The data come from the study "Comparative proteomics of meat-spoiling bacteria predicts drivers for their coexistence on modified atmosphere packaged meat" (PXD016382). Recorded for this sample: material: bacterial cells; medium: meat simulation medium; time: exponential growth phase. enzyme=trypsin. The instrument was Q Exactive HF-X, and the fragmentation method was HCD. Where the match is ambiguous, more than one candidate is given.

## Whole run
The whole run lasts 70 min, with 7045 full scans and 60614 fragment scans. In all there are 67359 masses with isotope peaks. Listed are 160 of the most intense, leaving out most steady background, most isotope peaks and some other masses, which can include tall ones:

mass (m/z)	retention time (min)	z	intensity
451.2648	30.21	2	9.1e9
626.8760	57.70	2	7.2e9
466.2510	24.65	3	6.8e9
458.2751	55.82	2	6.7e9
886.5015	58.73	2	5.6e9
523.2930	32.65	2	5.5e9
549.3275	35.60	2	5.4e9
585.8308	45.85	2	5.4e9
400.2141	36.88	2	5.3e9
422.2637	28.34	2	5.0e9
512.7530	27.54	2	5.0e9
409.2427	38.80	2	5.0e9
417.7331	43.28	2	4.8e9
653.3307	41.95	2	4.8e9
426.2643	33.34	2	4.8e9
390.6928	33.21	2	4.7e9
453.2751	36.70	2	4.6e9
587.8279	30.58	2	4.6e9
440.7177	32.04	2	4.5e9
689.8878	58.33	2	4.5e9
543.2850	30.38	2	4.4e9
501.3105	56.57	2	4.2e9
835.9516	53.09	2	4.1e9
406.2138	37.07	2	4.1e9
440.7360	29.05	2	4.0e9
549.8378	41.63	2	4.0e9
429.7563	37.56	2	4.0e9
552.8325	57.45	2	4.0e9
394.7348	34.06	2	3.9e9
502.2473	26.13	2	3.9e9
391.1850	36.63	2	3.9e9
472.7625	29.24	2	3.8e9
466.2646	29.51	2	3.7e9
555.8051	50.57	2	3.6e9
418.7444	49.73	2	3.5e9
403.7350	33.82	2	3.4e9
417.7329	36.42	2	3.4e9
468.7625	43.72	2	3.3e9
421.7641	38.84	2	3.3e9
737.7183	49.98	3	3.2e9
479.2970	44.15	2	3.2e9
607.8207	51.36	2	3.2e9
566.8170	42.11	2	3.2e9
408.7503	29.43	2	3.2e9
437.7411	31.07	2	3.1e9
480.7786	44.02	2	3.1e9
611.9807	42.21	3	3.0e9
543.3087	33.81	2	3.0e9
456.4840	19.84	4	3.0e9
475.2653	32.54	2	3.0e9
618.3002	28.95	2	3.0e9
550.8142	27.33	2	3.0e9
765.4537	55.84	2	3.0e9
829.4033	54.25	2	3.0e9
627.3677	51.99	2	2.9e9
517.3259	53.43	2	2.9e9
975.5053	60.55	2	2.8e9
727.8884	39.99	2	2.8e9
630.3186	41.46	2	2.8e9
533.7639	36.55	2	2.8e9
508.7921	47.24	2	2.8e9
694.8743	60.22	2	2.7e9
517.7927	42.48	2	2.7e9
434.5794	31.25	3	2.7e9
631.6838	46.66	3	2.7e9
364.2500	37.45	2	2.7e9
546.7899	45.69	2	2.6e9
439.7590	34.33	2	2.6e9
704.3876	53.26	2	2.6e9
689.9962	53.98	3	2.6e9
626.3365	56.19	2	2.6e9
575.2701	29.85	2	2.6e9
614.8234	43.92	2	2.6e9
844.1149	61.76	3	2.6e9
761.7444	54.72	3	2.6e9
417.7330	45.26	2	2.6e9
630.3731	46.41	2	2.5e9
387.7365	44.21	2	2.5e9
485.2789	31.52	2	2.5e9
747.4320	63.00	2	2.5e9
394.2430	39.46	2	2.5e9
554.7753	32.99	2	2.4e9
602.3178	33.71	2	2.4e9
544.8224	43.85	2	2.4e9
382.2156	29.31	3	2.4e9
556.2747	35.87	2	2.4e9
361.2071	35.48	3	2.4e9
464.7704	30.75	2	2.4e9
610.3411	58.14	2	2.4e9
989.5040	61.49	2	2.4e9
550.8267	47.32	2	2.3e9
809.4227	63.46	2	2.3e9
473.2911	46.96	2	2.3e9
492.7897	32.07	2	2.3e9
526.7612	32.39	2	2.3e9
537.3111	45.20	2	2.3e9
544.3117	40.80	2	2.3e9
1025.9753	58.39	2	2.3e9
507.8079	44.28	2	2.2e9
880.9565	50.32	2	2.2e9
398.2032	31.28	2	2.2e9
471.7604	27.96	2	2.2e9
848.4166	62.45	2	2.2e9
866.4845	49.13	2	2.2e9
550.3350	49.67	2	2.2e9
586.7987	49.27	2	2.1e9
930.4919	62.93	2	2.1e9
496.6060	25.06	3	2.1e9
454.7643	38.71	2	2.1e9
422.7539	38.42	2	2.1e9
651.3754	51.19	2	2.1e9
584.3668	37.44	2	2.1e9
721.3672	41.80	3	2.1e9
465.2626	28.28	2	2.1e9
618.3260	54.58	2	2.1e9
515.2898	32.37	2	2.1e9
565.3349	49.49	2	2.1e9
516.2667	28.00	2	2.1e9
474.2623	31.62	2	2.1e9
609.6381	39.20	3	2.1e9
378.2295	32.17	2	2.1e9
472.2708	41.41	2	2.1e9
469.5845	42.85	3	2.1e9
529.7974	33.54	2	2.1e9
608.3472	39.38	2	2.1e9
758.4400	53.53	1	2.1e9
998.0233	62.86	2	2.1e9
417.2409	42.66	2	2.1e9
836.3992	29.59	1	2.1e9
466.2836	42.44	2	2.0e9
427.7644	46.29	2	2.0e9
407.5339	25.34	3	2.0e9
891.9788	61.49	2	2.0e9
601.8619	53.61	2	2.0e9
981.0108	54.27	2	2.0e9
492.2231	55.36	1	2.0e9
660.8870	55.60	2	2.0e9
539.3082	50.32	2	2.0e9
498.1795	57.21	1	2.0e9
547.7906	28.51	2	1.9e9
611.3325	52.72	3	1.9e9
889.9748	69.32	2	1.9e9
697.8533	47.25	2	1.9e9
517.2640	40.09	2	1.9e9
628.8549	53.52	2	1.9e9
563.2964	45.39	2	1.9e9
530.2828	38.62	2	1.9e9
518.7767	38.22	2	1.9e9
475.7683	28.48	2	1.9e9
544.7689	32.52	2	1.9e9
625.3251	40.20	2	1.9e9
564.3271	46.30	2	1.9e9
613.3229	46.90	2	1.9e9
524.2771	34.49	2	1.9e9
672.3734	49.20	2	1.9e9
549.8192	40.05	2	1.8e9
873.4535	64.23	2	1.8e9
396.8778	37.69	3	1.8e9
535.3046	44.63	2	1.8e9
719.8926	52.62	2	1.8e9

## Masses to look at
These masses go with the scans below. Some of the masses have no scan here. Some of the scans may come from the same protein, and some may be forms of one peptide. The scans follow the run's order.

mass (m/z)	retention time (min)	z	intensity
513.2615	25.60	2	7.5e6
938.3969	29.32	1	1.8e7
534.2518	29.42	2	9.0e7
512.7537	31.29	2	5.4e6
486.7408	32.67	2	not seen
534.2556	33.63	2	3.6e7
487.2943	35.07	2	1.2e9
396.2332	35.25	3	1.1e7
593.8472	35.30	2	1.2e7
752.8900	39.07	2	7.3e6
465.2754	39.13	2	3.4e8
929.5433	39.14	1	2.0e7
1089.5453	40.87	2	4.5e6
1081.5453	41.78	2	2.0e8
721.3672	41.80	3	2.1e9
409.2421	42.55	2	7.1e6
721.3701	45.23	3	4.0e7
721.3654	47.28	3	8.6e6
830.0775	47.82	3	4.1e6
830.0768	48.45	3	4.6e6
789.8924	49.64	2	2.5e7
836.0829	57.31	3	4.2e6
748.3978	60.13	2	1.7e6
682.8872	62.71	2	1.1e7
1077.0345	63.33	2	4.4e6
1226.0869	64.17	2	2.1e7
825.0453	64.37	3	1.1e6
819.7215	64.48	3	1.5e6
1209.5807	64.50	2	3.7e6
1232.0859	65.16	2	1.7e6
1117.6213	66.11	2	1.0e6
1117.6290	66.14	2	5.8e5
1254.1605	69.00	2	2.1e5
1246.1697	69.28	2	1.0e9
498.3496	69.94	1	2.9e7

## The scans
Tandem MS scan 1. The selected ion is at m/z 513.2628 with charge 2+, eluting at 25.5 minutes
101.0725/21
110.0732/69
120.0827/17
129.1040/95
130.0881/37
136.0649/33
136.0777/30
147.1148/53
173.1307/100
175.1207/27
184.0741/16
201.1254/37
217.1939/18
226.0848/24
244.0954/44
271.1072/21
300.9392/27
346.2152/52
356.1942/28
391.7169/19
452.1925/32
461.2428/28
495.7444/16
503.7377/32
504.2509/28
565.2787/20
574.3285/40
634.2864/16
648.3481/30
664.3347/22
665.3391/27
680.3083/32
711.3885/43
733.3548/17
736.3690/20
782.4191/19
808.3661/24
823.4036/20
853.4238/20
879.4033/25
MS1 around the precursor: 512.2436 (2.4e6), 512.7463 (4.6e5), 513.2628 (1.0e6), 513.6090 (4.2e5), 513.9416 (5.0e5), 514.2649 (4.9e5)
Ion assignments: y1 +K (147.11) | y4 +AGA (346.22) | y5 +D (461.24) | y6 +L (574.33) | y7 +H (711.39) | y7^2+ (356.19) | y8 +A (782.42) | y8^2+ (391.72) | b2 +S[+27.9949]Q (244.10) | b4 +AH (452.19) | b5 +L (565.28) | b6 +D (680.31) | b8 +AG (808.37) | b9 +A (879.40) | y1-H2O (129.10) | y1-NH3 (130.09) | y2-NH3 (201.13) | b2-H2O (226.08) | precursor-H2O^2+ (504.25) | imm(Q) (101.07) | imm(H) (110.07)
Match: S[+27.9949]QAHLDAGAK
How sure: possible
Other contenders: [+27.9949]-SQAHLDAGAK (unlikely)
Positional isomers that this scan does not fully resolve.
Protein: Glyceraldehyde-3-phosphate dehydrogenase (gap, A0A9Q3XSZ6)

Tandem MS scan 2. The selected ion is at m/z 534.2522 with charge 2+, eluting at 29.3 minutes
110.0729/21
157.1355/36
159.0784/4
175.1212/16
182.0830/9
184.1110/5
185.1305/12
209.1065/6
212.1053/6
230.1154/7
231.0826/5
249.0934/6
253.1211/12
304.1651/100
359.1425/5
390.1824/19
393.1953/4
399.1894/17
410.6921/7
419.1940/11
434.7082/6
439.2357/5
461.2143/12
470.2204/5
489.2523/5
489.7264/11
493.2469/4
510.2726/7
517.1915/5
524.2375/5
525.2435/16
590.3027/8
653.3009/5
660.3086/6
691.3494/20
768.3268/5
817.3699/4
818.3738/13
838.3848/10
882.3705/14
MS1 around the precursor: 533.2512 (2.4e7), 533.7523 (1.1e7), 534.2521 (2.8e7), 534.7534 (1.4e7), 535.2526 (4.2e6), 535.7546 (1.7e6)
Ion assignments: y1 +Y (182.08) | y2 +A (253.12) | y3 +H (390.18) | y4 +V (489.25) | y5 +T (590.30) | y6 +T (691.35) | y7 +M[+15.9949] (838.38) | y8^2+ +T (470.22) | b3 +AGT (230.12) | y7-H2O^2+ (410.69) | y8-H2O^2+ (461.21) | y9-H2O^2+ (489.73) | b3-H2O (212.11) | b4-H2O (359.14) | b7-H2O (660.31) | b8-H2O^2+ (399.19) | b9-H2O^2+ (434.71) | precursor-H2O^2+ (525.24) | internal GT (159.08) | internal HA (209.11) | internal TM[+15.9949]-H2O (231.08) | internal TM[+15.9949] (249.09) | internal TTVH (439.24) | imm(H) (110.07)
Match: AGTM[+15.9949]TTVHAY
How sure: confident
Other contenders: none in contention
Protein: Glyceraldehyde-3-phosphate dehydrogenase (gap, A0A9Q3XSZ6)

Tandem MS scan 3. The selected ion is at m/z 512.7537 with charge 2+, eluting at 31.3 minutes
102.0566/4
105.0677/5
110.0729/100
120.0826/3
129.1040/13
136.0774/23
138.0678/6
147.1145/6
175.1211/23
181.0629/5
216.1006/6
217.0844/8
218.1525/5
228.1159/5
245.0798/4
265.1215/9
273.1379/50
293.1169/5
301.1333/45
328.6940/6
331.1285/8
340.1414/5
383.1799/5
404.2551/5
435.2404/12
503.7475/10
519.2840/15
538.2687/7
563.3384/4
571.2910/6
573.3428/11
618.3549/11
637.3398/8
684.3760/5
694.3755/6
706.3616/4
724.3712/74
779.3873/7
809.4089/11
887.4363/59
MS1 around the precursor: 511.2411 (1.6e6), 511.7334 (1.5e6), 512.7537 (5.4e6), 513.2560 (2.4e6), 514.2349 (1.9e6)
Ion assignments: y1 +R (175.12) | y4 +YAE (538.27) | y5 +V (637.34) | y6 +S (724.37) | y7 +Y (887.44) | b2 +HY (301.13) | y6-H2O (706.36) | a2 (273.14) | precursor-H2O^2+ (503.75) | imm(E) (102.06) | imm(H) (110.07) | imm(Y) (136.08)
Match: HYSVYAER
How sure: confident
Other contenders: none in contention
Protein: Glyceraldehyde-3-phosphate dehydrogenase (gap, A0A9Q3XSZ6)

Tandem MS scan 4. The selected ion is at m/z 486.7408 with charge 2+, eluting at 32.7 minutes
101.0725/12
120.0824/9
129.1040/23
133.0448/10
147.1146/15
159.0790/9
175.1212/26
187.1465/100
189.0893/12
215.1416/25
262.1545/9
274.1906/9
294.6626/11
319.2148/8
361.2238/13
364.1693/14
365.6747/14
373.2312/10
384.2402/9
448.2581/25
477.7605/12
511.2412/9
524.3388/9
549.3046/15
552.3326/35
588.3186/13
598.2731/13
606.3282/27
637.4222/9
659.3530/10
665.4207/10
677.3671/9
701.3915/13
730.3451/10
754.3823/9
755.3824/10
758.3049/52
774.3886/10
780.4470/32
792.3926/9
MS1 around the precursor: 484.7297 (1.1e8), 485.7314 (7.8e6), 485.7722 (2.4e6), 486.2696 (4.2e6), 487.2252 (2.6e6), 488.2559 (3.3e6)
Ion assignments: y1 +R (175.12) | y2 +V (274.19) | y6 (730.35) | y6^2+ (365.67) | a2 (215.14)
Match: ELPEDDVR
How sure: possible
Other contenders: none in contention
Protein: Ribosome-recycling factor (frr, A0A9Q3XV04), if the peptide is right

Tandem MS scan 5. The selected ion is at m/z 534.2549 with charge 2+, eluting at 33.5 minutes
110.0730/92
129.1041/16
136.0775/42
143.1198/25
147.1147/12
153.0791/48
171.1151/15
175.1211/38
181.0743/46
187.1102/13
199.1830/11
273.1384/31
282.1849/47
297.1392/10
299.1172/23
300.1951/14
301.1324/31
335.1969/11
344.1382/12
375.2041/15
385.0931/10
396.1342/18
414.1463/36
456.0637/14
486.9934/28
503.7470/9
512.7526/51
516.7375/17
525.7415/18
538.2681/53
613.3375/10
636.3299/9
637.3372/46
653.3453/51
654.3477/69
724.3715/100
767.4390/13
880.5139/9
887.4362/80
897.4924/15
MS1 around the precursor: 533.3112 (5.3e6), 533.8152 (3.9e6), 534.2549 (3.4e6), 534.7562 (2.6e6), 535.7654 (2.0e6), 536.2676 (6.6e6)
Against scan 3, the neutral mass is about 43.00 Da heavier. Shared peaks include scan 3's y1, y4, y5, y6 and y7. Shifted by that mass: that scan's b2 to 344.14.
Ion assignments: y1 +R (175.12) | y3 +AE (375.20) | y4 +Y (538.27) | y5 +V (637.34) | y6 +S (724.37) | y7 +Y (887.44) | b1 +[+43.0058]-H (181.07) | b2 +Y (344.14) | a1 (153.08) | precursor-NH3^2+ (525.74) | internal SV (187.11) | imm(H) (110.07) | imm(Y) (136.08)
Match: [+43.0058]-HYSVYAER
How sure: probable
Other contenders: none in contention
Protein: Glyceraldehyde-3-phosphate dehydrogenase (gap, A0A9Q3XSZ6)

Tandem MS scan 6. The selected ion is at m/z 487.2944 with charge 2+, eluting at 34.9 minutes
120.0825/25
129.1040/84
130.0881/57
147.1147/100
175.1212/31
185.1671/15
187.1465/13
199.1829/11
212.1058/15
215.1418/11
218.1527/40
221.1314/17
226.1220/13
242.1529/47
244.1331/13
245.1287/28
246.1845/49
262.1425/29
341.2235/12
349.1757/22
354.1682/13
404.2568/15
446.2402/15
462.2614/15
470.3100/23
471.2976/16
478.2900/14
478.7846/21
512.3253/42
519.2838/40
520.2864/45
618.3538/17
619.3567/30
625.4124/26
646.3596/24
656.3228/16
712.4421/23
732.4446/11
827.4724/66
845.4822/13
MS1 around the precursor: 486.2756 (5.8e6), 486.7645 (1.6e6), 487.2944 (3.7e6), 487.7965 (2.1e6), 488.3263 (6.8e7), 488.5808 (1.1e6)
Ion assignments: y1 +K (147.11) | y2 +D (262.14) | y3 +S (349.18) | y4 +L (462.26) | b4 (512.33) | b5 +L (625.41) | b6 +S (712.44) | b7 +D (827.47) | y1-H2O (129.10) | y1-NH3 (130.09) | y2-H2O (244.13) | precursor-H2O^2+ (478.29) | precursor-NH3^2+ (478.78)
Match: RILELSDK
How sure: confident
Other contenders: none in contention
Protein: Glyceraldehyde-3-phosphate dehydrogenase (gap, A0A9Q3XSZ6)

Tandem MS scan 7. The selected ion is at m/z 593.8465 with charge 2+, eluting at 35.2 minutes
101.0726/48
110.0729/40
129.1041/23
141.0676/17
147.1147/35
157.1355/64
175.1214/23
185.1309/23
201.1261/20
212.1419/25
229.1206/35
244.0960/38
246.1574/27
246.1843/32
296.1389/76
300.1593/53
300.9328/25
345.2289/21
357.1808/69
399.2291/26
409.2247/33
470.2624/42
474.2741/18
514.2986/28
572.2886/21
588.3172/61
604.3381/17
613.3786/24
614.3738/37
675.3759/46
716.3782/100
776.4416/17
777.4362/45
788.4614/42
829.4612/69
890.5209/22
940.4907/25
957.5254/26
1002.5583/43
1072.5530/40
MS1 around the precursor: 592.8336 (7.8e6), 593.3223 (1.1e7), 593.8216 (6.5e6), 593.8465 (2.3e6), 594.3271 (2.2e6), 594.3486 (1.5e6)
Ion assignments: y1 +K (147.11) | y5 (604.34) | y6 +A (675.38) | y7 +I (788.46) | y9 +DV (1002.56) | b2 +AI (185.13) | b3 +D (300.16) | b4 +V (399.23) | y1-H2O (129.10) | a2 (157.14)
Match: AIDVIAAEKEK
How sure: confident
Other contenders: none in contention
Protein: Ribosome-recycling factor (frr, A0A9Q3XV04)
Likely also present: IDQLQNEVAR [z=2] - y1 (175.12) | b2 (229.12) | y2 (246.16) | y3 (345.23) | b3 (357.18) | y4 (474.27) | y5 (588.32) | y6 (716.38) | y7 (829.46) | b8 (940.49) | y8 (957.53) | y9 (1072.55)

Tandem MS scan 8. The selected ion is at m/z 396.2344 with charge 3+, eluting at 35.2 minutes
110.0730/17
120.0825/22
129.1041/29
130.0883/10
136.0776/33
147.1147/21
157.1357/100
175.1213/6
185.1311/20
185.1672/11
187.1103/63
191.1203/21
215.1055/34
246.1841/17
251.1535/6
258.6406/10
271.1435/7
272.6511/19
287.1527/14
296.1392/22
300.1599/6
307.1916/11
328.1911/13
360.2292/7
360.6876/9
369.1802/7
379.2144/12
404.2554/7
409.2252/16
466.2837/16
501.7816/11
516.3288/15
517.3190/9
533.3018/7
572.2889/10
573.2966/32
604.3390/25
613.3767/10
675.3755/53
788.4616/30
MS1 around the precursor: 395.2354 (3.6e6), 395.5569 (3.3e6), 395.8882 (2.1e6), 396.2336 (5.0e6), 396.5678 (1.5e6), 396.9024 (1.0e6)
The same neutral mass as scan 7, in a different charge state and at about the same time. Recurring here: that scan's b2, b3, y1, y5, y6 and y7.
Ion assignments: y1 +K (147.11) | y3 +KE (404.26) | y4 +E (533.30) | y5 +A (604.34) | y6 +A (675.38) | y7 +I (788.46) | y9^2+ +DV (501.78) | b2 +AI (185.13) | b3 +D (300.16) | y1-H2O (129.10) | y1-NH3 (130.09) | y4-NH3^2+ (258.64) | a2 (157.14) | internal IDV (328.19)
Match: AIDVIAAEKEK
How sure: confident
Other contenders: none in contention
Protein: Ribosome-recycling factor (frr, A0A9Q3XV04)
Likely also present: GTHIYPGVNVK [z=3] - y2 (246.18) | b3 (296.14) | y3 (360.23) | b4 (409.23) | b5 (572.29) | y6 (613.38)

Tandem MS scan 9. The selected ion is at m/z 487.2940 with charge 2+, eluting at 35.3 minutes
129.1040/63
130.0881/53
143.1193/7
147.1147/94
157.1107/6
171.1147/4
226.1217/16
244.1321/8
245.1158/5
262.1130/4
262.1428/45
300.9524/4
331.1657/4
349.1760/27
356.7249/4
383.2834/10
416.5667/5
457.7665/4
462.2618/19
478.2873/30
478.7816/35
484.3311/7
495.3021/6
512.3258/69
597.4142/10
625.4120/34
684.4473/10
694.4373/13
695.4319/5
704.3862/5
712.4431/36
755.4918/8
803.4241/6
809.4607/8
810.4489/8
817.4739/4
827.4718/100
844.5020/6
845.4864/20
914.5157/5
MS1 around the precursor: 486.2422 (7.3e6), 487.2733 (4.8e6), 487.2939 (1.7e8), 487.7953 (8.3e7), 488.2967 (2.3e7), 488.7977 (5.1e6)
Same precursor as scan 6 and at about the same time. Recurring here: that scan's b4, b5, b6, b7, y1, y2, y3 and y4.
Ion assignments: y1 +K (147.11) | y2 +D (262.14) | y3 +S (349.18) | y4 +L (462.26) | y6 +LE (704.39) | y7 +I (817.47) | b3 +RIL (383.28) | b4 +E (512.33) | b5 +L (625.41) | b6 +S (712.44) | b6^2+ (356.72) | b7 +D (827.47) | y1-H2O (129.10) | y1-NH3 (130.09) | y2-H2O (244.13) | y2-NH3 (245.12) | y3-H2O (331.17) | b4-NH3 (495.30) | b6-H2O (694.44) | b7-H2O (809.46) | b7-NH3 (810.45) | a4 (484.33) | a5 (597.41) | a6 (684.45) | precursor-H2O^2+ (478.29) | precursor-NH3^2+ (478.78)
Match: RILELSDK
How sure: confident
Other contenders: none in contention
Protein: Glyceraldehyde-3-phosphate dehydrogenase (gap, A0A9Q3XSZ6)

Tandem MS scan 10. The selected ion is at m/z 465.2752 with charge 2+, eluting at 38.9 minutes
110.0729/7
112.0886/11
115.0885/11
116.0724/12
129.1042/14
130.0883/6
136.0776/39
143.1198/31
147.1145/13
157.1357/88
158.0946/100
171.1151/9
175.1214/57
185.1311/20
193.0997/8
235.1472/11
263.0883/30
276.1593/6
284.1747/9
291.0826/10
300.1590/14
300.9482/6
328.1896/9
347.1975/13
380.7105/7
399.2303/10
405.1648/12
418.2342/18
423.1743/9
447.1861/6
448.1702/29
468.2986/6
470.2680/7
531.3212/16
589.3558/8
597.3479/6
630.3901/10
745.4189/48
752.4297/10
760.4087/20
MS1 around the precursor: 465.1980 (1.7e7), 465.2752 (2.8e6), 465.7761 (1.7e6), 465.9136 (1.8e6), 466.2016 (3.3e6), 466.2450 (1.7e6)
Against scan 7, the neutral mass is about 257.14 Da lighter. Shared peaks include scan 7's b2, b3, b4 and y1. Shifted by that mass: scan 7's y5 to 347.20 (y3 here), y6 to 418.23 (y4 here), y7 to 531.32 (y5 here), y9 to 745.42 (y7 here).
Ion assignments: y1 +K (147.11) | y2 +E (276.16) | y3 +A (347.20) | y4 +A (418.23) | y5 +I (531.32) | y6 +V (630.39) | y7 +D (745.42) | b2 +AI (185.13) | b3 +D (300.16) | b4 +V (399.23) | y1-H2O (129.10) | y1-NH3 (130.09) | a2 (157.14) | internal IDV (328.19)
Match: AIDVIAAEK
How sure: confident
Other contenders: none in contention
Protein: Ribosome-recycling factor (frr, A0A9Q3XV04)

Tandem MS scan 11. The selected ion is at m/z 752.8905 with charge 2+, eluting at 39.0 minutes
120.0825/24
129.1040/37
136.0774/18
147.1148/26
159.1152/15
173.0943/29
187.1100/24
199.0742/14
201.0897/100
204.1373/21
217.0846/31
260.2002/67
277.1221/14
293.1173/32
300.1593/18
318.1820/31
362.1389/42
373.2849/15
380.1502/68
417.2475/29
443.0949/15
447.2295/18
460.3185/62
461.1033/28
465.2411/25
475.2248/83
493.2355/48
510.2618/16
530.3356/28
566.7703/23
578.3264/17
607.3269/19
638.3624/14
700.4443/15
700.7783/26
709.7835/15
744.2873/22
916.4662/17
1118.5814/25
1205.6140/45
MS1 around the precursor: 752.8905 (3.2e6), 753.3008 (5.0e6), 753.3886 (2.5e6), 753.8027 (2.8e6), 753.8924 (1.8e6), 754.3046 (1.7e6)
Ion assignments: y1 +K (147.11) | y2 +G (204.14) | y3 +N (318.18) | y4 +V (417.25) | y5 +I (530.34) | y7 +GI (700.44) | y11 (1118.58) | y12 +S (1205.61) | b2 +AE (201.09) | b3 +V (300.16) | y1-H2O (129.10) | y2-NH3 (187.11) | a2 (173.09)
Match: AEVSSDDTGIIVNGK
How sure: confident
Other contenders: none in contention
Protein: Glyceraldehyde-3-phosphate dehydrogenase (gap, A0A9Q3XSZ6)

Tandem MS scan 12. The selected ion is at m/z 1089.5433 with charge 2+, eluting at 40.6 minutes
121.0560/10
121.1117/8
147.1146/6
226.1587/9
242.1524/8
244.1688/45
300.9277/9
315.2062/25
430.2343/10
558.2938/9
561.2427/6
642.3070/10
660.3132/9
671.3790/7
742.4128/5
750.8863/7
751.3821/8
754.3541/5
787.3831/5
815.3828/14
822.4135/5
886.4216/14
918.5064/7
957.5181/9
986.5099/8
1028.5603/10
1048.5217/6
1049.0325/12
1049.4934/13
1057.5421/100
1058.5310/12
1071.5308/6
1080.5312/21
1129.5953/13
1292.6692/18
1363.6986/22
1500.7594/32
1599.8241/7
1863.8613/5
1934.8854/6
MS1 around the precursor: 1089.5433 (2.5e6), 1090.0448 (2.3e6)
Relative to scan 2, this peptide measures about 1110.58 Da heavier. Shifted by that mass: that scan's y1 to 1292.67 (y12 here), y2 to 1363.70 (y13 here), y3 to 1500.76 (y14 here), y4 to 1599.82 (y15 here).
Ion assignments: y1 +K (147.11) | y2 +P (244.17) | y3 +A (315.21) | y4 +D (430.23) | y5 +Q (558.29) | y6 +L (671.38) | y7 +A (742.41) | y9 +SQ (957.52) | y10 +A (1028.56) | y11 +T (1129.60) | y12 +Y (1292.67) | y13 +A (1363.70) | y14 +H (1500.76) | y14^2+ (750.89) | y15 +V (1599.82) | b8 (815.38) | b9 +A (886.42) | b10 +Y (1049.49) | b15^2+ (754.35) | b18 +LQD (1863.86) | b19 +A (1934.89) | y2-H2O (226.16) | b6-H2O (561.24) | b7-H2O (660.31) | b8-CH4SO (751.38) | b9-CH4SO (822.41) | a8 (787.38) | precursor-CH4SO^2+ (1057.54) | precursor-H2O^2+ (1080.53) | internal LQ (242.15)
Match: AGTM[+15.9949]TTVHAYTASQALQDAPK
How sure: confident
Other contenders: none in contention
Protein: Glyceraldehyde-3-phosphate dehydrogenase (gap, A0A9Q3XSZ6)

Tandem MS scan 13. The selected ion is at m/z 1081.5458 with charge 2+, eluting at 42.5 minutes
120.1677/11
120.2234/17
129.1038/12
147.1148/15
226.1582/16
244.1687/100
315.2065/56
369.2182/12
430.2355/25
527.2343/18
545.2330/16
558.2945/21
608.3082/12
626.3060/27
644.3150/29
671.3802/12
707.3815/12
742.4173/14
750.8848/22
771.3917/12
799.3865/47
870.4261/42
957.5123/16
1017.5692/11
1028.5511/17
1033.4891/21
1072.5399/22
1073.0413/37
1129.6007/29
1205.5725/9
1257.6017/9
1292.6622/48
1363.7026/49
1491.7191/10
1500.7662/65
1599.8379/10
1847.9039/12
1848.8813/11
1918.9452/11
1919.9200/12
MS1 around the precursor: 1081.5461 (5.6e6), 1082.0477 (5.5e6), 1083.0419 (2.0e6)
Relative to scan 12, this peptide measures about 15.99 Da lighter. The peaks in common include that scan's y9, y10, y11, y12, y13, y14, y14^2+ and y15. Moved by the same mass: scan 12's b8 to 799.39, b9 to 870.43, b10 to 1033.49.
Ion assignments: y1 +K (147.11) | y2 +P (244.17) | y3 +A (315.21) | y4 +D (430.24) | y5 +Q (558.29) | y6 +L (671.38) | y7 +A (742.42) | y9 +SQ (957.51) | y10 +A (1028.55) | y11 +T (1129.60) | y12 +Y (1292.66) | y13 +A (1363.70) | y14 +H (1500.77) | y14^2+ (750.88) | y15 +V (1599.84) | b8 (799.39) | b9 +A (870.43) | b10 +Y (1033.49) | b12 +TA (1205.57) | b15 +SQA (1491.72) | y1-H2O (129.10) | y2-H2O (226.16) | b7-H2O (644.32) | a8 (771.39) | precursor-H2O^2+ (1072.54) | precursor-NH3^2+ (1073.04)
Match: AGTMTTVHAYTASQALQDAPK
How sure: confident
Other contenders: none in contention
Protein: Glyceraldehyde-3-phosphate dehydrogenase (gap, A0A9Q3XSZ6)

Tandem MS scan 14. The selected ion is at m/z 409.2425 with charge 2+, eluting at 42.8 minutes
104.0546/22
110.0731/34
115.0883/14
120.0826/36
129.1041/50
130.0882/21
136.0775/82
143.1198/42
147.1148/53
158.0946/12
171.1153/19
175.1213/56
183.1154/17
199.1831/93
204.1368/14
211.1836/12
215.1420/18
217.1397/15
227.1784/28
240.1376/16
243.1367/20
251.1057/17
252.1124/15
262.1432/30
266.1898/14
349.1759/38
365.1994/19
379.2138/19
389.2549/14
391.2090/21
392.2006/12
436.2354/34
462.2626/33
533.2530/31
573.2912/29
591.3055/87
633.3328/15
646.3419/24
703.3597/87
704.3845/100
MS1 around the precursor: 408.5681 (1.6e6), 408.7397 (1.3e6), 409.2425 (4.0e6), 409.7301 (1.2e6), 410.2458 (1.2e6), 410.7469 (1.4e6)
Relative to scan 9, this peptide measures about 156.10 Da lighter. The peaks in common include scan 9's y1, y2, y3 and y4. Moved by the same mass: scan 9's b3 to 227.18 (b2 here).
Ion assignments: y1 +K (147.11) | y2 +D (262.14) | y3 +S (349.18) | y4 +L (462.26) | y5 +E (591.31) | b2 +IL (227.18) | y1-H2O (129.10) | y1-NH3 (130.09) | y5-H2O (573.29) | a2 (199.18)
Match: ILELSDK
How sure: confident
Other contenders: none in contention
Protein: Glyceraldehyde-3-phosphate dehydrogenase (gap, A0A9Q3XSZ6)

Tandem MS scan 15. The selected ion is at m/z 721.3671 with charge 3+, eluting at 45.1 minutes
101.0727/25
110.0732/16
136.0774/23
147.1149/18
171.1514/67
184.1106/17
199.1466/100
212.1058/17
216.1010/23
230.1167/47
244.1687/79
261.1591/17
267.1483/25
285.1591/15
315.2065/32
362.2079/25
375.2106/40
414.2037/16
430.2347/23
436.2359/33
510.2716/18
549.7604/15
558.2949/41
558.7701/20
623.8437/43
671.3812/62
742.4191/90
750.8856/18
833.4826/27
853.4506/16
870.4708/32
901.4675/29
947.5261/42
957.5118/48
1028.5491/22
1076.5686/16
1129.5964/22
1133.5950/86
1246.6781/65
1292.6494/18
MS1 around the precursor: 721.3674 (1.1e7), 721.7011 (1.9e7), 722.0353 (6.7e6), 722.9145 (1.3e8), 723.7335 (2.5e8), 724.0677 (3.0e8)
Same neutral mass as scan 13, at another charge, but 3 min later. Shared peaks include that scan's y4, y5, y6, y7, y9, y10, y11 and y14^2+.
Ion assignments: y1 +K (147.11) | y2 +P (244.17) | y3 +A (315.21) | y4 +D (430.23) | y5 +Q (558.29) | y6 +L (671.38) | y7 +A (742.42) | y8 +Q (870.47) | y9 +S (957.51) | y10 +A (1028.55) | y11 +T (1129.60) | y14^2+ +HAY (750.89) | y17^2+ +TTV (901.47) | b3 +AGT (230.12) | y8-NH3 (853.45) | b3-H2O (212.11) | b11-H2O^2+ (558.77) | a2 (101.07) | internal SQ (216.10) | imm(H) (110.07) | imm(Y) (136.08)
Match: AGTMTTVHAYTASQALQDAPK
How sure: confident
Other contenders: none in contention
Protein: Glyceraldehyde-3-phosphate dehydrogenase (gap, A0A9Q3XSZ6)

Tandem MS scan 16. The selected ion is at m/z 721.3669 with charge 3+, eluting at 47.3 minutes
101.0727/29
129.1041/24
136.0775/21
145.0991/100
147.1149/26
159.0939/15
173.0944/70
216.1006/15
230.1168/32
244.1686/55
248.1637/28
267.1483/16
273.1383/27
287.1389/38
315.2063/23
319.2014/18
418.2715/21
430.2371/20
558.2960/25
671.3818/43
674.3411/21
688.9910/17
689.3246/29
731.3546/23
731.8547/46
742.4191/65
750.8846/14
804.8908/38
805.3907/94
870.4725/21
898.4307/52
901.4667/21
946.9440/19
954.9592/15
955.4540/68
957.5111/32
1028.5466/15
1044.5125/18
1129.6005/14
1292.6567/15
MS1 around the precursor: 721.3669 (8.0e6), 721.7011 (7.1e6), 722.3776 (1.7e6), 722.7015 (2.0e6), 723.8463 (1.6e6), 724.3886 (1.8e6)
The same precursor as scan 15, but 2 min later. The peaks in common include scan 15's y6, y7, y8, y9, y10, y11, y14^2+ and y17^2+.
Ion assignments: y1 +K (147.11) | y2 +P (244.17) | y3 +A (315.21) | y4 +D (430.24) | y5 +Q (558.30) | y6 +L (671.38) | y7 +A (742.42) | y8 +Q (870.47) | y9 +S (957.51) | y10 +A (1028.55) | y11 +T (1129.60) | y12 +Y (1292.66) | y14^2+ +HA (750.88) | y17^2+ +TTV (901.47) | b3 +AGT (230.12) | y1-H2O (129.10) | a2 (101.07) | internal ASQ (287.14) | imm(Y) (136.08)
Match: AGTMTTVHAYTASQALQDAPK
How sure: confident
Other contenders: none in contention
Protein: Glyceraldehyde-3-phosphate dehydrogenase (gap, A0A9Q3XSZ6)

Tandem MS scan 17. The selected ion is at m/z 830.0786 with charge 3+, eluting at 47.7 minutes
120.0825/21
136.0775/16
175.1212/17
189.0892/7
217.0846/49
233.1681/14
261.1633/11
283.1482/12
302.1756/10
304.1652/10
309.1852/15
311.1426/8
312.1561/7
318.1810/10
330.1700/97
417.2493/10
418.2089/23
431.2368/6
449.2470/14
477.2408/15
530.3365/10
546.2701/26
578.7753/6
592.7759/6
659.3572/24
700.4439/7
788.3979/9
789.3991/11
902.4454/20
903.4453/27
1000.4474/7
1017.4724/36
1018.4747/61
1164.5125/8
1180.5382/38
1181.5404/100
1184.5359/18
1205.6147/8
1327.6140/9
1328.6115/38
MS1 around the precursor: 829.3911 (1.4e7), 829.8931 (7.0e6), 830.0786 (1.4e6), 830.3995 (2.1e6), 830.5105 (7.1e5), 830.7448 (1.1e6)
Ion assignments: y3 +NGK (318.18) | y4 +V (417.25) | y5 +I (530.34) | y7 +GI (700.44) | y12 (1205.61) | b11 (1184.54) | b11^2+ (592.78) | imm(Y) (136.08)
Match: YDSIHGTLN[-17.0265]AEVSSDDTGIIVNGK
How sure: unlikely
Other contenders: none in contention
Protein: Glyceraldehyde-3-phosphate dehydrogenase (gap, A0A9Q3XSZ6), if the peptide is right

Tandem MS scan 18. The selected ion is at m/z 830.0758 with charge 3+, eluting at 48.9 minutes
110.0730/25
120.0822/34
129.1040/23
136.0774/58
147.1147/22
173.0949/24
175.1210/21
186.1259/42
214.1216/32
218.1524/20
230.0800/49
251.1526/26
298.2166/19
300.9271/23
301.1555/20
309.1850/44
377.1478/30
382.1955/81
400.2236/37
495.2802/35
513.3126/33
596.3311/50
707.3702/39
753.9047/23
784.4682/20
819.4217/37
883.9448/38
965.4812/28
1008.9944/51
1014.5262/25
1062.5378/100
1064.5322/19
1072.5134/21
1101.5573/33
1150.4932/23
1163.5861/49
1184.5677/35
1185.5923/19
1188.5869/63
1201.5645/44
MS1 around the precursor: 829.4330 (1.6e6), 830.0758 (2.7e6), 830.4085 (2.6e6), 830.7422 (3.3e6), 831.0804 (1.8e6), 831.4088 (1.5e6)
Ion assignments: y1 +K (147.11) | y3 +N[-17.0265]G (301.16) | y4 +V (400.22) | y5 +I (513.31) | y8 +TGI (784.47) | y10 +DD (1014.53) | y11 +S (1101.56) | y12 +S (1188.59) | b10 (1072.51) | b11 +E (1201.56) | y1-H2O (129.10) | y2-H2O (186.13) | imm(H) (110.07) | imm(Y) (136.08)
Match: YDSIHGTLNAEVSSDDTGIIVN[-17.0265]GK
How sure: possible
Other contenders: none in contention
Protein: Glyceraldehyde-3-phosphate dehydrogenase (gap, A0A9Q3XSZ6), if the peptide is right

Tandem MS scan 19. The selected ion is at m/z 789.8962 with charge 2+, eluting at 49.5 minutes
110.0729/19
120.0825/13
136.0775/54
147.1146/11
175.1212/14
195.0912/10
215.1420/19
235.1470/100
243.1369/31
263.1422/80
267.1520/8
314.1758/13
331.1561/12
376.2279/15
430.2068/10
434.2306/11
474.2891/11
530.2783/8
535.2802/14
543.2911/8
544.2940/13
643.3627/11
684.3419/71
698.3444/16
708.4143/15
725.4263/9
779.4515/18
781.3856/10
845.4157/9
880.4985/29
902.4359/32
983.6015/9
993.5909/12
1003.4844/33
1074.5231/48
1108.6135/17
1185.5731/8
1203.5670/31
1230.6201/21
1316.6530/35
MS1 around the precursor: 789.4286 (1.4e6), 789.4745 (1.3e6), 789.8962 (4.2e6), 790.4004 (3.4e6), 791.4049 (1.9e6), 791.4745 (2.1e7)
Ion assignments: y1 +K (147.11) | y4 +SAE (434.23) | y5 +T (535.28) | y6 +Y (698.34) | y7 +F (845.42) | y8 +G (902.44) | y9 +T (1003.48) | y10 +A (1074.52) | y11 +E (1203.57) | y12 +L (1316.65) | b2 +YV (263.14) | b3 +L (376.23) | a2 (235.15) | precursor-NH3^2+ (781.39) | internal LE-CO (215.14) | internal LE (243.14) | internal LEA (314.18) | imm(F) (120.08) | imm(Y) (136.08)
Match: YVLEATGFYTSAEK
How sure: confident
Other contenders: none in contention
Protein: Glyceraldehyde-3-phosphate dehydrogenase (gap, A0A9Q3XSZ6)

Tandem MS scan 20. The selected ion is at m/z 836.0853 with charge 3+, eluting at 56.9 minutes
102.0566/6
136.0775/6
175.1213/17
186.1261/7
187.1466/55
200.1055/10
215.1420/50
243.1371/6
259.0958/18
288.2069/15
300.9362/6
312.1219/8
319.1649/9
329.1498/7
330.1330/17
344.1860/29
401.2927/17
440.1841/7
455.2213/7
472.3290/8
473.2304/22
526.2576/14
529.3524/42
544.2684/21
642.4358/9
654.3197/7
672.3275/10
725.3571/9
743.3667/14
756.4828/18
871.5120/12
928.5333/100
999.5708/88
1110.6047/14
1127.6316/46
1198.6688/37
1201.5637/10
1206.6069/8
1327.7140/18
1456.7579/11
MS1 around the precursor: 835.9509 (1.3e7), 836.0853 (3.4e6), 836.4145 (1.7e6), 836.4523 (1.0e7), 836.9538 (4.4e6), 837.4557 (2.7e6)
Ion assignments: no ion series assigned
Match: not identified

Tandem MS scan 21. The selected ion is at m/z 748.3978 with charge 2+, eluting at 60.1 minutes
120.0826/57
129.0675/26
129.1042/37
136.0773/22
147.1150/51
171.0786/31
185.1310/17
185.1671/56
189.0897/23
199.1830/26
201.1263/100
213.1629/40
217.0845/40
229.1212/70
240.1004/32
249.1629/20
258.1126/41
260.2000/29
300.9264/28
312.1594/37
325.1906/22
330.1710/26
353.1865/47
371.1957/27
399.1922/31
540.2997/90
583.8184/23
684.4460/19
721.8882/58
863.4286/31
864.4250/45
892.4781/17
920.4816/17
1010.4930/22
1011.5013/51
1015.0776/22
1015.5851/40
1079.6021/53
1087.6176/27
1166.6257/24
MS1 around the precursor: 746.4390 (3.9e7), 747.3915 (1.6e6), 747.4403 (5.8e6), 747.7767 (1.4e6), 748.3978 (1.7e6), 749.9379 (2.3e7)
Ion assignments: y1 +K (147.12) | y2 +L (260.20) | y9 (1079.60) | y9^2+ (540.30) | y10 +S (1166.63) | y10^2+ (583.82) | b2 +DL (229.12) | b3 +T (330.17) | y1-H2O (129.10) | b3-H2O (312.16) | b4-H2O (399.19) | a2 (201.13) | imm(Y) (136.08)
Match: DLTSPDM[+15.9949]LAYLLK
How sure: probable
Other contenders: none in contention
Protein: Glyceraldehyde-3-phosphate dehydrogenase (gap, A0A9Q3XSZ6)

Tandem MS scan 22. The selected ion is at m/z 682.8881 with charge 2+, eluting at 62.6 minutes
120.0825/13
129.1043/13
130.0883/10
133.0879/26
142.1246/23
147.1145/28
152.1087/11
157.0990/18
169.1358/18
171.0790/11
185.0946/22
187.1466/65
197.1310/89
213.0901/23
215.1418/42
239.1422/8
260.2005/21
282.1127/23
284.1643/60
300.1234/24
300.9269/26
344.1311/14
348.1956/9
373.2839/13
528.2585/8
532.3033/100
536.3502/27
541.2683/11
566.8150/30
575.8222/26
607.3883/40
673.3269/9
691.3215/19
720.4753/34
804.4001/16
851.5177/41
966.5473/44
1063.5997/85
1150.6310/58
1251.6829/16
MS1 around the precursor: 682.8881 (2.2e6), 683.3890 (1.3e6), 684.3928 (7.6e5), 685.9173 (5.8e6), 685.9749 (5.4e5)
Ion assignments: y1 +K (147.11) | y2 +L (260.20) | y3 +L (373.28) | y4 +Y (536.35) | y5 +A (607.39) | y6 +L (720.48) | y7 +M (851.52) | y8 +D (966.55) | y9 +P (1063.60) | y9^2+ (532.30) | y10 +S (1150.63) | y10^2+ (575.82) | y11 +T (1251.68) | b2 +LT (215.14) | y1-H2O (129.10) | y1-NH3 (130.09) | y10-H2O^2+ (566.82) | b2-H2O (197.13) | b3-H2O (284.16) | a2 (187.15) | internal SP-CO (157.10) | internal SP (185.09) | internal PD (213.09) | internal SPD-H2O (282.11) | internal SPD (300.12) | internal PDM (344.13) | internal LAY (348.20) | internal PDMLA (528.26) | internal PDMLAY (691.32)
Match: LTSPDMLAYLLK
How sure: confident
Other contenders: none in contention
Protein: Glyceraldehyde-3-phosphate dehydrogenase (gap, A0A9Q3XSZ6)

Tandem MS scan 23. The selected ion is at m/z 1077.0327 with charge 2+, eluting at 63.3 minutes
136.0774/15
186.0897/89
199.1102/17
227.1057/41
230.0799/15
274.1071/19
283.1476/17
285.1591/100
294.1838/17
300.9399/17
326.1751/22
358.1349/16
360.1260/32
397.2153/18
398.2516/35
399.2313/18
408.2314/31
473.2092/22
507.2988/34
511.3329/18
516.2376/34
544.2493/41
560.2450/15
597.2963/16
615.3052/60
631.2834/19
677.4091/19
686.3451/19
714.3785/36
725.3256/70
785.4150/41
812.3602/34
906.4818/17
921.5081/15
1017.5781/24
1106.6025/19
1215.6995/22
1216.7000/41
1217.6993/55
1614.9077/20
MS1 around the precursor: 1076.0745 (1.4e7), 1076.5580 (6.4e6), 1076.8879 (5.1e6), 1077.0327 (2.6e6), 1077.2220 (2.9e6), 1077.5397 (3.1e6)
Ion assignments: y6 (725.33) | y7 +S (812.36) | b3 +ASD (274.11) | b5 +IE (516.24) | b6 +V (615.31) | b7 +V (714.38) | b8 +A (785.42) | b6-H2O (597.30) | internal PDM[+15.9949] (360.13) | internal EVVA (399.23) | internal PDM[+15.9949]L (473.21) | internal PDM[+15.9949]LA (544.25) | imm(Y) (136.08)
Match: ASDIEVVAINDLTSPDM[+15.9949]LAY
How sure: probable
Other contenders: none in contention
Protein: Glyceraldehyde-3-phosphate dehydrogenase (gap, A0A9Q3XSZ6)

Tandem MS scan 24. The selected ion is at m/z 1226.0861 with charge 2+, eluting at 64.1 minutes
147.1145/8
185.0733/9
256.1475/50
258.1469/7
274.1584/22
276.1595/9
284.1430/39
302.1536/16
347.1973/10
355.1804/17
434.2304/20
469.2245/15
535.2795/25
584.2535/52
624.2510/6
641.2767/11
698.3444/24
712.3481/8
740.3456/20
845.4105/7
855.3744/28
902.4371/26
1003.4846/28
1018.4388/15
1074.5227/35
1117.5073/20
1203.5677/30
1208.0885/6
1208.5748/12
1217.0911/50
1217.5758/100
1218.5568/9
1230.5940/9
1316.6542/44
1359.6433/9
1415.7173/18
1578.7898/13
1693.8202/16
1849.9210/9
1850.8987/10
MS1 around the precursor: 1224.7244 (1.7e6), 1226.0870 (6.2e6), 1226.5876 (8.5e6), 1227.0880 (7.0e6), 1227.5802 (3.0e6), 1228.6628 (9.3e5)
Relative to scan 19, the neutral mass is about 872.38 Da heavier. The peaks in common include that scan's y5, y6, y7, y8, y9, y10, y11 and y12.
Ion assignments: y1 +K (147.11) | y2 +E (276.16) | y3 +A (347.20) | y4 +S (434.23) | y5 +T (535.28) | y6 +Y (698.34) | y7 +F (845.41) | y8 +G (902.44) | y9 +T (1003.48) | y10 +A (1074.52) | y11 +E (1203.57) | y12 +L (1316.65) | y13 +V (1415.72) | y14 +Y (1578.79) | y15 +D (1693.82) | y17 +GV (1849.92) | b2 +W[+15.9949]V (302.15) | y2-H2O (258.15) | b2-H2O (284.14) | b3-H2O (355.18) | b4-H2O (469.22) | b5-H2O (584.25) | b6-H2O (641.28) | b7-H2O (740.35) | b8-H2O (855.37) | b9-H2O (1018.44) | b10-H2O (1117.51) | b11-H2O (1230.59) | b12-H2O (1359.64) | a2 (274.16) | precursor-H2O^2+ (1217.09) | precursor-NH3^2+ (1217.58)
Match: W[+15.9949]VANDGVDYVLEATGFYTSAEK
How sure: likely
Other contenders: none in contention
Protein: Glyceraldehyde-3-phosphate dehydrogenase (gap, A0A9Q3XSZ6), if the peptide is right

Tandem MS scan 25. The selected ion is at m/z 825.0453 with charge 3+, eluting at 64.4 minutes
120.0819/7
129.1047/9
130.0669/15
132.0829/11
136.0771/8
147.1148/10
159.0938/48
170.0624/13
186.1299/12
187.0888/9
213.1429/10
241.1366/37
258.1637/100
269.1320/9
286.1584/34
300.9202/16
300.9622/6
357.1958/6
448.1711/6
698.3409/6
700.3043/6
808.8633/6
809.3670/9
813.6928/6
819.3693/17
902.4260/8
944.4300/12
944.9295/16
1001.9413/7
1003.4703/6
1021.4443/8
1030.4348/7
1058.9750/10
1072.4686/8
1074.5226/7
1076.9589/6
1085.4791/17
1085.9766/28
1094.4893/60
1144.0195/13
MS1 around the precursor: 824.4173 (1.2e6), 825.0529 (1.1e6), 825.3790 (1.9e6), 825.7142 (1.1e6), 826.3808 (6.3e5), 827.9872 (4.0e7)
Ion assignments: y1 +K (147.11) | y6 (698.34) | y8 +GF (902.43) | y9 +T (1003.47) | y10 +A (1074.52) | y17^2+ (944.43) | y18^2+ +D (1001.94) | y19^2+ +N (1058.98) | y20^2+ +A (1094.49) | y21^2+ +V (1144.02) | b2 +WV (286.16) | b3 +A (357.20) | y1-H2O (129.10) | y2-NH3^2+ (130.07) | y20-H2O^2+ (1085.48) | y20-NH3^2+ (1085.98) | a2 (258.16) | precursor-NH3^3+ (819.37) | imm(F) (120.08) | imm(Y) (136.08) | imm(W) (159.09) | y17^2+ iso1 (944.93)
Match: WVANDGVDYVLEATGFYTSAEK, carrying a calcium ion in place of two protons (+37.947 Da) at an undetermined site
How sure: possible
Other contenders: none in contention
Protein: Glyceraldehyde-3-phosphate dehydrogenase (gap, A0A9Q3XSZ6), if the peptide is right

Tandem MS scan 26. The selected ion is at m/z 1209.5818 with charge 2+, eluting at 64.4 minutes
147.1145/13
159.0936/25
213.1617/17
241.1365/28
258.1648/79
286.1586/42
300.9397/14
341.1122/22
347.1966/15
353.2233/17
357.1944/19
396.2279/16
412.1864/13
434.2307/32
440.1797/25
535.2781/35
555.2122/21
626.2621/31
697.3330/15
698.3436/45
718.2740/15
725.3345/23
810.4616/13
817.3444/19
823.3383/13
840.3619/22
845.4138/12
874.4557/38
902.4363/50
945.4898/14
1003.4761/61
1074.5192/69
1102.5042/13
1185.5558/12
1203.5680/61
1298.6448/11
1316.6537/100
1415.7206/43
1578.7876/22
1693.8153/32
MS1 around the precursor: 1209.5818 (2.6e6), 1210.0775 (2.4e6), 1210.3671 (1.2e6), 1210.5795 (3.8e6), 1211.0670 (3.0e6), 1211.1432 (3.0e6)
Compared with scan 19, the neutral mass is about 839.37 Da heavier. Recurring here: that scan's y5, y6, y7, y8, y9, y10, y11 and y12. Shifted by that mass: that scan's b2 to 1102.50 (b10 here).
Ion assignments: y1 +K (147.11) | y3 +AE (347.20) | y4 +S (434.23) | y5 +T (535.28) | y6 +Y (698.34) | y7 +F (845.41) | y8 +G (902.44) | y9 +T (1003.48) | y10 +A (1074.52) | y11 +E (1203.57) | y12 +L (1316.65) | y13 +V (1415.72) | y14 +Y (1578.79) | y15 +D (1693.82) | b2 +WV (286.16) | b3 +A (357.19) | b6 +N[-17.0265]DG (626.26) | b7 +V (725.33) | b8 +D (840.36) | b10 +YV (1102.50) | y11-H2O (1185.56) | y12-H2O (1298.64) | b8-NH3 (823.34) | a2 (258.16) | internal VL (213.16) | internal AN[-17.0265]DG (341.11) | imm(W) (159.09)
Match: WVAN[-17.0265]DGVDYVLEATGFYTSAEK
How sure: likely
Other contenders: none in contention
Protein: Glyceraldehyde-3-phosphate dehydrogenase (gap, A0A9Q3XSZ6), if the peptide is right

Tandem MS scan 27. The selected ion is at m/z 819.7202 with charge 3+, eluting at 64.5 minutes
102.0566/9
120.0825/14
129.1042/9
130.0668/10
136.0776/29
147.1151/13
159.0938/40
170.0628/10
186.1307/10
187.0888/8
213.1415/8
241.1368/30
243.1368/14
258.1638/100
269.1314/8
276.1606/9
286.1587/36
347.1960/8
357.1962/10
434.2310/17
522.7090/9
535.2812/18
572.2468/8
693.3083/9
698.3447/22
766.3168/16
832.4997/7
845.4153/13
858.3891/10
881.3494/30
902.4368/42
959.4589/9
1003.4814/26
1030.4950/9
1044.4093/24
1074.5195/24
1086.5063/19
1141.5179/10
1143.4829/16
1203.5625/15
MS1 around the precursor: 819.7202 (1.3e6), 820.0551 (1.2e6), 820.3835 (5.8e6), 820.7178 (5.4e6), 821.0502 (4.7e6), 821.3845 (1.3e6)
Against scan 19, the neutral mass is about 878.36 Da heavier. The peaks in common include that scan's y4, y5, y6, y7, y8, y9, y10 and y11. Shifted by that mass: that scan's b2 to 1141.52 (b10 here).
Ion assignments: y1 +K (147.12) | y2 +E (276.16) | y3 +A (347.20) | y4 +S (434.23) | y5 +T (535.28) | y6 +Y (698.34) | y7 +F (845.42) | y8 +G (902.44) | y9 +T (1003.48) | y10 +A (1074.52) | y11 +E (1203.56) | y15^2+ (858.39) | y20^2+ (1086.51) | b2 +WV (286.16) | b3 +A (357.20) | b10 (1141.52) | y1-H2O (129.10) | y2-NH3^2+ (130.07) | a2 (258.16) | internal LE (243.14) | imm(E) (102.06) | imm(F) (120.08) | imm(Y) (136.08) | imm(W) (159.09)
Match: WVANDGVDYVLEATGFYTSAEK, carrying a sodium ion in place of a proton (+21.982 Da) at an undetermined site
How sure: probable
Other contenders: none in contention
Protein: Glyceraldehyde-3-phosphate dehydrogenase (gap, A0A9Q3XSZ6)

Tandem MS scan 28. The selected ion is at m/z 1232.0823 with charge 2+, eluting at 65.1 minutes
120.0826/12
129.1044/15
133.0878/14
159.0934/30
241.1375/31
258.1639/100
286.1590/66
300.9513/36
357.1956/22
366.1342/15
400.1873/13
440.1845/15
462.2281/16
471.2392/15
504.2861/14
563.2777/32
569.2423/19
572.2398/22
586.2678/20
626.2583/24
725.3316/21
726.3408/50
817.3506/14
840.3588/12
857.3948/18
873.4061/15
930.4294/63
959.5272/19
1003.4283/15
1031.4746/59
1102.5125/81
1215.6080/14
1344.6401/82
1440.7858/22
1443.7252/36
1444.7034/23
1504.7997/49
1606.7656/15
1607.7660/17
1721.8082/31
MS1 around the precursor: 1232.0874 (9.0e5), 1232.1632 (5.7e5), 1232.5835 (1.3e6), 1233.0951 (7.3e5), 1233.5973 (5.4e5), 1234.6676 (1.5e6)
Ion assignments: y4 (462.23) | y5 +T (563.28) | y6 +Y (726.34) | y7 +F (873.41) | y8 +G (930.43) | y9 +T (1031.47) | y10 +A (1102.51) | y12 +LE (1344.64) | y13 +V (1443.73) | y14 +Y (1606.77) | y15 +D (1721.81) | b2 +WV (286.16) | b3 +A (357.20) | b4 +N (471.24) | b5 +D (586.27) | b8 +GVD (857.39) | y1-H2O (129.10) | b5-NH3 (569.24) | b6-NH3 (626.26) | b7-NH3 (725.33) | b8-NH3 (840.36) | b9-NH3 (1003.43) | a2 (258.16) | internal VAND (400.19) | imm(F) (120.08) | imm(W) (159.09) | y14 iso1 (1607.77)
Match: WVANDGVDYVLEATGFYTS[+27.9949]AEK
How sure: probable
Other contenders: none in contention
Protein: Glyceraldehyde-3-phosphate dehydrogenase (gap, A0A9Q3XSZ6)

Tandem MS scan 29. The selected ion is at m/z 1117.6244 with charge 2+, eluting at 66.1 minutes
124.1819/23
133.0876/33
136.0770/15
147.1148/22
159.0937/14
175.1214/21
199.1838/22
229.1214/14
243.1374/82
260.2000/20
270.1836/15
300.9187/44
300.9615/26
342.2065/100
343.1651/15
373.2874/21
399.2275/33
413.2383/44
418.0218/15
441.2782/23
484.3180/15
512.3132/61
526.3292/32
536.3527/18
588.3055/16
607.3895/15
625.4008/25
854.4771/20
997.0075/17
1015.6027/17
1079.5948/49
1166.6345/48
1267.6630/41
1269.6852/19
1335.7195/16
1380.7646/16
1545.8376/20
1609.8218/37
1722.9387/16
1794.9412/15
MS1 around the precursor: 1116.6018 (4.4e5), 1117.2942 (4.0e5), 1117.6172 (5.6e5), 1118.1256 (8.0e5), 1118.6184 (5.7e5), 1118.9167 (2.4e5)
Against scan 21, this peptide measures about 738.45 Da heavier. The peaks in common include that scan's y1, y2, y9 and y10.
Ion assignments: y1 +K (147.11) | y2 +L (260.20) | y3 +L (373.29) | y4 +Y (536.35) | y5 +A (607.39) | y9 (1079.59) | y10 +S (1166.63) | y11 +T (1267.66) | y12 +L (1380.76) | y14 +ND (1609.82) | y15 +I (1722.94) | b2 +IE (243.14) | b3 +V (342.21) | b4 +V (441.28) | b5 +A (512.31) | b6 +I (625.40) | b8 +ND (854.48) | y9-CH4SO (1015.60) | y14-CH4SO (1545.84) | a5 (484.32) | internal EV (229.12) | internal VVA (270.18) | internal IND (343.17) | internal EVVA (399.23) | imm(Y) (136.08)
Match: IEVVAINDLTSPDM[+15.9949]LAYLLK
How sure: confident
Other contenders: none in contention
Protein: Glyceraldehyde-3-phosphate dehydrogenase (gap, A0A9Q3XSZ6)

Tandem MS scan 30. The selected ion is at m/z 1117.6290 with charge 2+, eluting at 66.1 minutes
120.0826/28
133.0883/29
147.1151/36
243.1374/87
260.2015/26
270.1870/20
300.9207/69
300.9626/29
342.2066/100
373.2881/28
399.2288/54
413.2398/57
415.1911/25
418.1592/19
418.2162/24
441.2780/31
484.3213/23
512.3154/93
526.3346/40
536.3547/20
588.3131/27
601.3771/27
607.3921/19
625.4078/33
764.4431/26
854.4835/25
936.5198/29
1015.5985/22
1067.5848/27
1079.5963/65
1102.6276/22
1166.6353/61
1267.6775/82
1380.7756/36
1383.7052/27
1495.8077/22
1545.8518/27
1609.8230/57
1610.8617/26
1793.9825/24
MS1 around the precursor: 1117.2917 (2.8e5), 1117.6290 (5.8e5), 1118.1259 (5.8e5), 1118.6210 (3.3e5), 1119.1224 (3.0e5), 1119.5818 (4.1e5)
Same precursor as scan 29 and at about the same time. The peaks in common include scan 29's y3, y4, y5, y9, y10, y11, y12 and y14.
Ion assignments: y1 +K (147.12) | y2 +L (260.20) | y3 +L (373.29) | y4 +Y (536.35) | y5 +A (607.39) | y9 (1079.60) | y10 +S (1166.64) | y11 +T (1267.68) | y12 +L (1380.78) | y13 +D (1495.81) | y14 +N (1609.82) | y16 +AI (1793.98) | b2 +IE (243.14) | b3 +V (342.21) | b4 +V (441.28) | b5 +A (512.32) | b6 +I (625.41) | b8 +ND (854.48) | y9-CH4SO (1015.60) | y10-CH4SO (1102.63) | a5 (484.32) | internal VVA (270.19) | internal EVVA (399.23)
Match: IEVVAINDLTSPDM[+15.9949]LAYLLK
How sure: probable
Other contenders: none in contention
Protein: Glyceraldehyde-3-phosphate dehydrogenase (gap, A0A9Q3XSZ6)

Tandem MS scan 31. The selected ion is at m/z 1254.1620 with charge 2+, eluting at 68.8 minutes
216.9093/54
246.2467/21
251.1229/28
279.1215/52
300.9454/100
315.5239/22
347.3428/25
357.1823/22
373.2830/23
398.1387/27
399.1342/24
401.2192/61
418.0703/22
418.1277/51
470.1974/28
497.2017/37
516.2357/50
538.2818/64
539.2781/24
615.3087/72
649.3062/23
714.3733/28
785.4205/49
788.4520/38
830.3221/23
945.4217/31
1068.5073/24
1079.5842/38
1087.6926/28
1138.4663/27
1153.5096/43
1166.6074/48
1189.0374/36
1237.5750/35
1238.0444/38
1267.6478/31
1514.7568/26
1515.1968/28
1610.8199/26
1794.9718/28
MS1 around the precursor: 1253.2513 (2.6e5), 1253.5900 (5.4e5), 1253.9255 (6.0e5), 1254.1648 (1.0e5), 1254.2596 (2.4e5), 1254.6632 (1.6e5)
Ion assignments: y3 +LLK (373.28) | y9 (1079.58) | y10 +S (1166.61) | y11 +T (1267.65) | b5 (516.24) | b6 +V (615.31) | b7 +V (714.37) | b8 +A (785.42)
Match: ASDIEVVAINDLTSPDM[+15.9949]LAYLLK
How sure: possible
Other contenders: none in contention
Protein: Glyceraldehyde-3-phosphate dehydrogenase (gap, A0A9Q3XSZ6), if the peptide is right

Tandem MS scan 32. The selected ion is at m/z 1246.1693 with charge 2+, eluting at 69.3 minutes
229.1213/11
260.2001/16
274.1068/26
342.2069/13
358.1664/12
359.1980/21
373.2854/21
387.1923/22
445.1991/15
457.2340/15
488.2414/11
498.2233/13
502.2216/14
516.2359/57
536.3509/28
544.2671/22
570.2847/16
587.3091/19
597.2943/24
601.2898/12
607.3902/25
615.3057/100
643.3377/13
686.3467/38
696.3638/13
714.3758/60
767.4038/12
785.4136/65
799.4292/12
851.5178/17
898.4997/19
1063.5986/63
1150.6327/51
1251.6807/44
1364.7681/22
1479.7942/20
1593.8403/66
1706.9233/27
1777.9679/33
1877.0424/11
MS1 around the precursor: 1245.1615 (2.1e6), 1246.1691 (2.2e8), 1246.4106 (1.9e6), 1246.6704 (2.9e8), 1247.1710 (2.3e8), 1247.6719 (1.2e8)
Compared with scan 22, the neutral mass is about 1126.56 Da heavier. Shared peaks include that scan's y2, y3, y4, y5, y7, y9, y10 and y11.
Ion assignments: y2 +LK (260.20) | y3 +L (373.29) | y4 +Y (536.35) | y5 +A (607.39) | y7 +ML (851.52) | y9 +PD (1063.60) | y10 +S (1150.63) | y11 +T (1251.68) | y12 +L (1364.77) | y13 +D (1479.79) | y14 +N (1593.84) | y15 +I (1706.92) | y16 +A (1777.97) | y17 +V (1877.04) | b3 +ASD (274.11) | b4 +I (387.19) | b5 +E (516.24) | b6 +V (615.31) | b7 +V (714.38) | b8 +A (785.41) | b9 +I (898.50) | b5-H2O (498.22) | b6-H2O (597.29) | b7-H2O (696.36) | b8-H2O (767.40) | a4 (359.20) | a5 (488.24) | a6 (587.31) | internal DI (229.12) | internal IEV (342.21) | internal DIE (358.17) | internal SDIE (445.20) | internal DIEV (457.23)
Match: ASDIEVVAINDLTSPDMLAYLLK
How sure: confident
Other contenders: none in contention
Protein: Glyceraldehyde-3-phosphate dehydrogenase (gap, A0A9Q3XSZ6)

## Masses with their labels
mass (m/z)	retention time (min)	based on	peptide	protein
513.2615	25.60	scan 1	S[+27.9949]QAHLDAGAK (site uncertain)	gap
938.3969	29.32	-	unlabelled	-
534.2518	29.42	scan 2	AGTM[+15.9949]TTVHAY	gap
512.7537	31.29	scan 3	HYSVYAER	gap
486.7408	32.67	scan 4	ELPEDDVR (only a guess)	frr, if the peptide is right
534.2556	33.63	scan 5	[+43.0058]-HYSVYAER	gap
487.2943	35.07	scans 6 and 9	RILELSDK	gap
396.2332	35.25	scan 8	AIDVIAAEKEK	frr
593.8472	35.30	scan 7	AIDVIAAEKEK	frr
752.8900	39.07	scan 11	AEVSSDDTGIIVNGK	gap
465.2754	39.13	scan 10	AIDVIAAEK	frr
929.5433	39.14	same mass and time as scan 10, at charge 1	AIDVIAAEK	frr
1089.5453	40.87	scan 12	AGTM[+15.9949]TTVHAYTASQALQDAPK	gap
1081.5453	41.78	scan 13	AGTMTTVHAYTASQALQDAPK	gap
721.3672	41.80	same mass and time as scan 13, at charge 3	AGTMTTVHAYTASQALQDAPK	gap
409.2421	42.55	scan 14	ILELSDK	gap
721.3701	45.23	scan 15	AGTMTTVHAYTASQALQDAPK	gap
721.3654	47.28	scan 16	AGTMTTVHAYTASQALQDAPK	gap
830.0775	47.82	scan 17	YDSIHGTLN[-17.0265]AEVSSDDTGIIVNGK (only a guess)	gap, if the peptide is right
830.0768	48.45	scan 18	YDSIHGTLNAEVSSDDTGIIVN[-17.0265]GK (only a guess)	gap, if the peptide is right
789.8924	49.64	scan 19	YVLEATGFYTSAEK	gap
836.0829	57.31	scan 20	unlabelled	-
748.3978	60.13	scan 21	DLTSPDM[+15.9949]LAYLLK	gap
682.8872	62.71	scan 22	LTSPDMLAYLLK	gap
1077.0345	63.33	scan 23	ASDIEVVAINDLTSPDM[+15.9949]LAY	gap
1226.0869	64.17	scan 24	W[+15.9949]VANDGVDYVLEATGFYTSAEK (uncertain)	gap, if the peptide is right
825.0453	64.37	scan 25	WVANDGVDYVLEATGFYTSAEK and a calcium ion in place of two protons (+37.947 Da), position not fixed by the fragments (only a guess)	gap, if the peptide is right
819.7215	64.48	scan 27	WVANDGVDYVLEATGFYTSAEK with a sodium ion in place of a proton (+21.982 Da); the site is not settled	gap
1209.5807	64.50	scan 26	WVAN[-17.0265]DGVDYVLEATGFYTSAEK (uncertain)	gap, if the peptide is right
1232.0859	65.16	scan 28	WVANDGVDYVLEATGFYTS[+27.9949]AEK	gap
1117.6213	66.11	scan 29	IEVVAINDLTSPDM[+15.9949]LAYLLK	gap
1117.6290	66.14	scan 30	IEVVAINDLTSPDM[+15.9949]LAYLLK	gap
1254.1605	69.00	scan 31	ASDIEVVAINDLTSPDM[+15.9949]LAYLLK (only a guess)	gap, if the peptide is right
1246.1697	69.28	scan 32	ASDIEVVAINDLTSPDMLAYLLK	gap
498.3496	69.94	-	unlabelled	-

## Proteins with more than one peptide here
- Scans 1, 2, 3, 5, 6, 9, 11, 12, 13, 14, 15, 16, 19, 21, 22, 23, 27, 28, 29, 30 and 32: 14 peptides of Glyceraldehyde-3-phosphate dehydrogenase (gap, A0A9Q3XSZ6). These scans cover residues 20-50, 60-82, 89-120 and 175-195 of its 338 residues. Scans 17, 18, 24, 25, 26 and 31 may belong here too.
- Scans 7, 8 and 10: 2 peptides of Ribosome-recycling factor (frr, A0A9Q3XV04). These scans cover residues 166-176 of its 181 residues. Scan 4 may belong here too.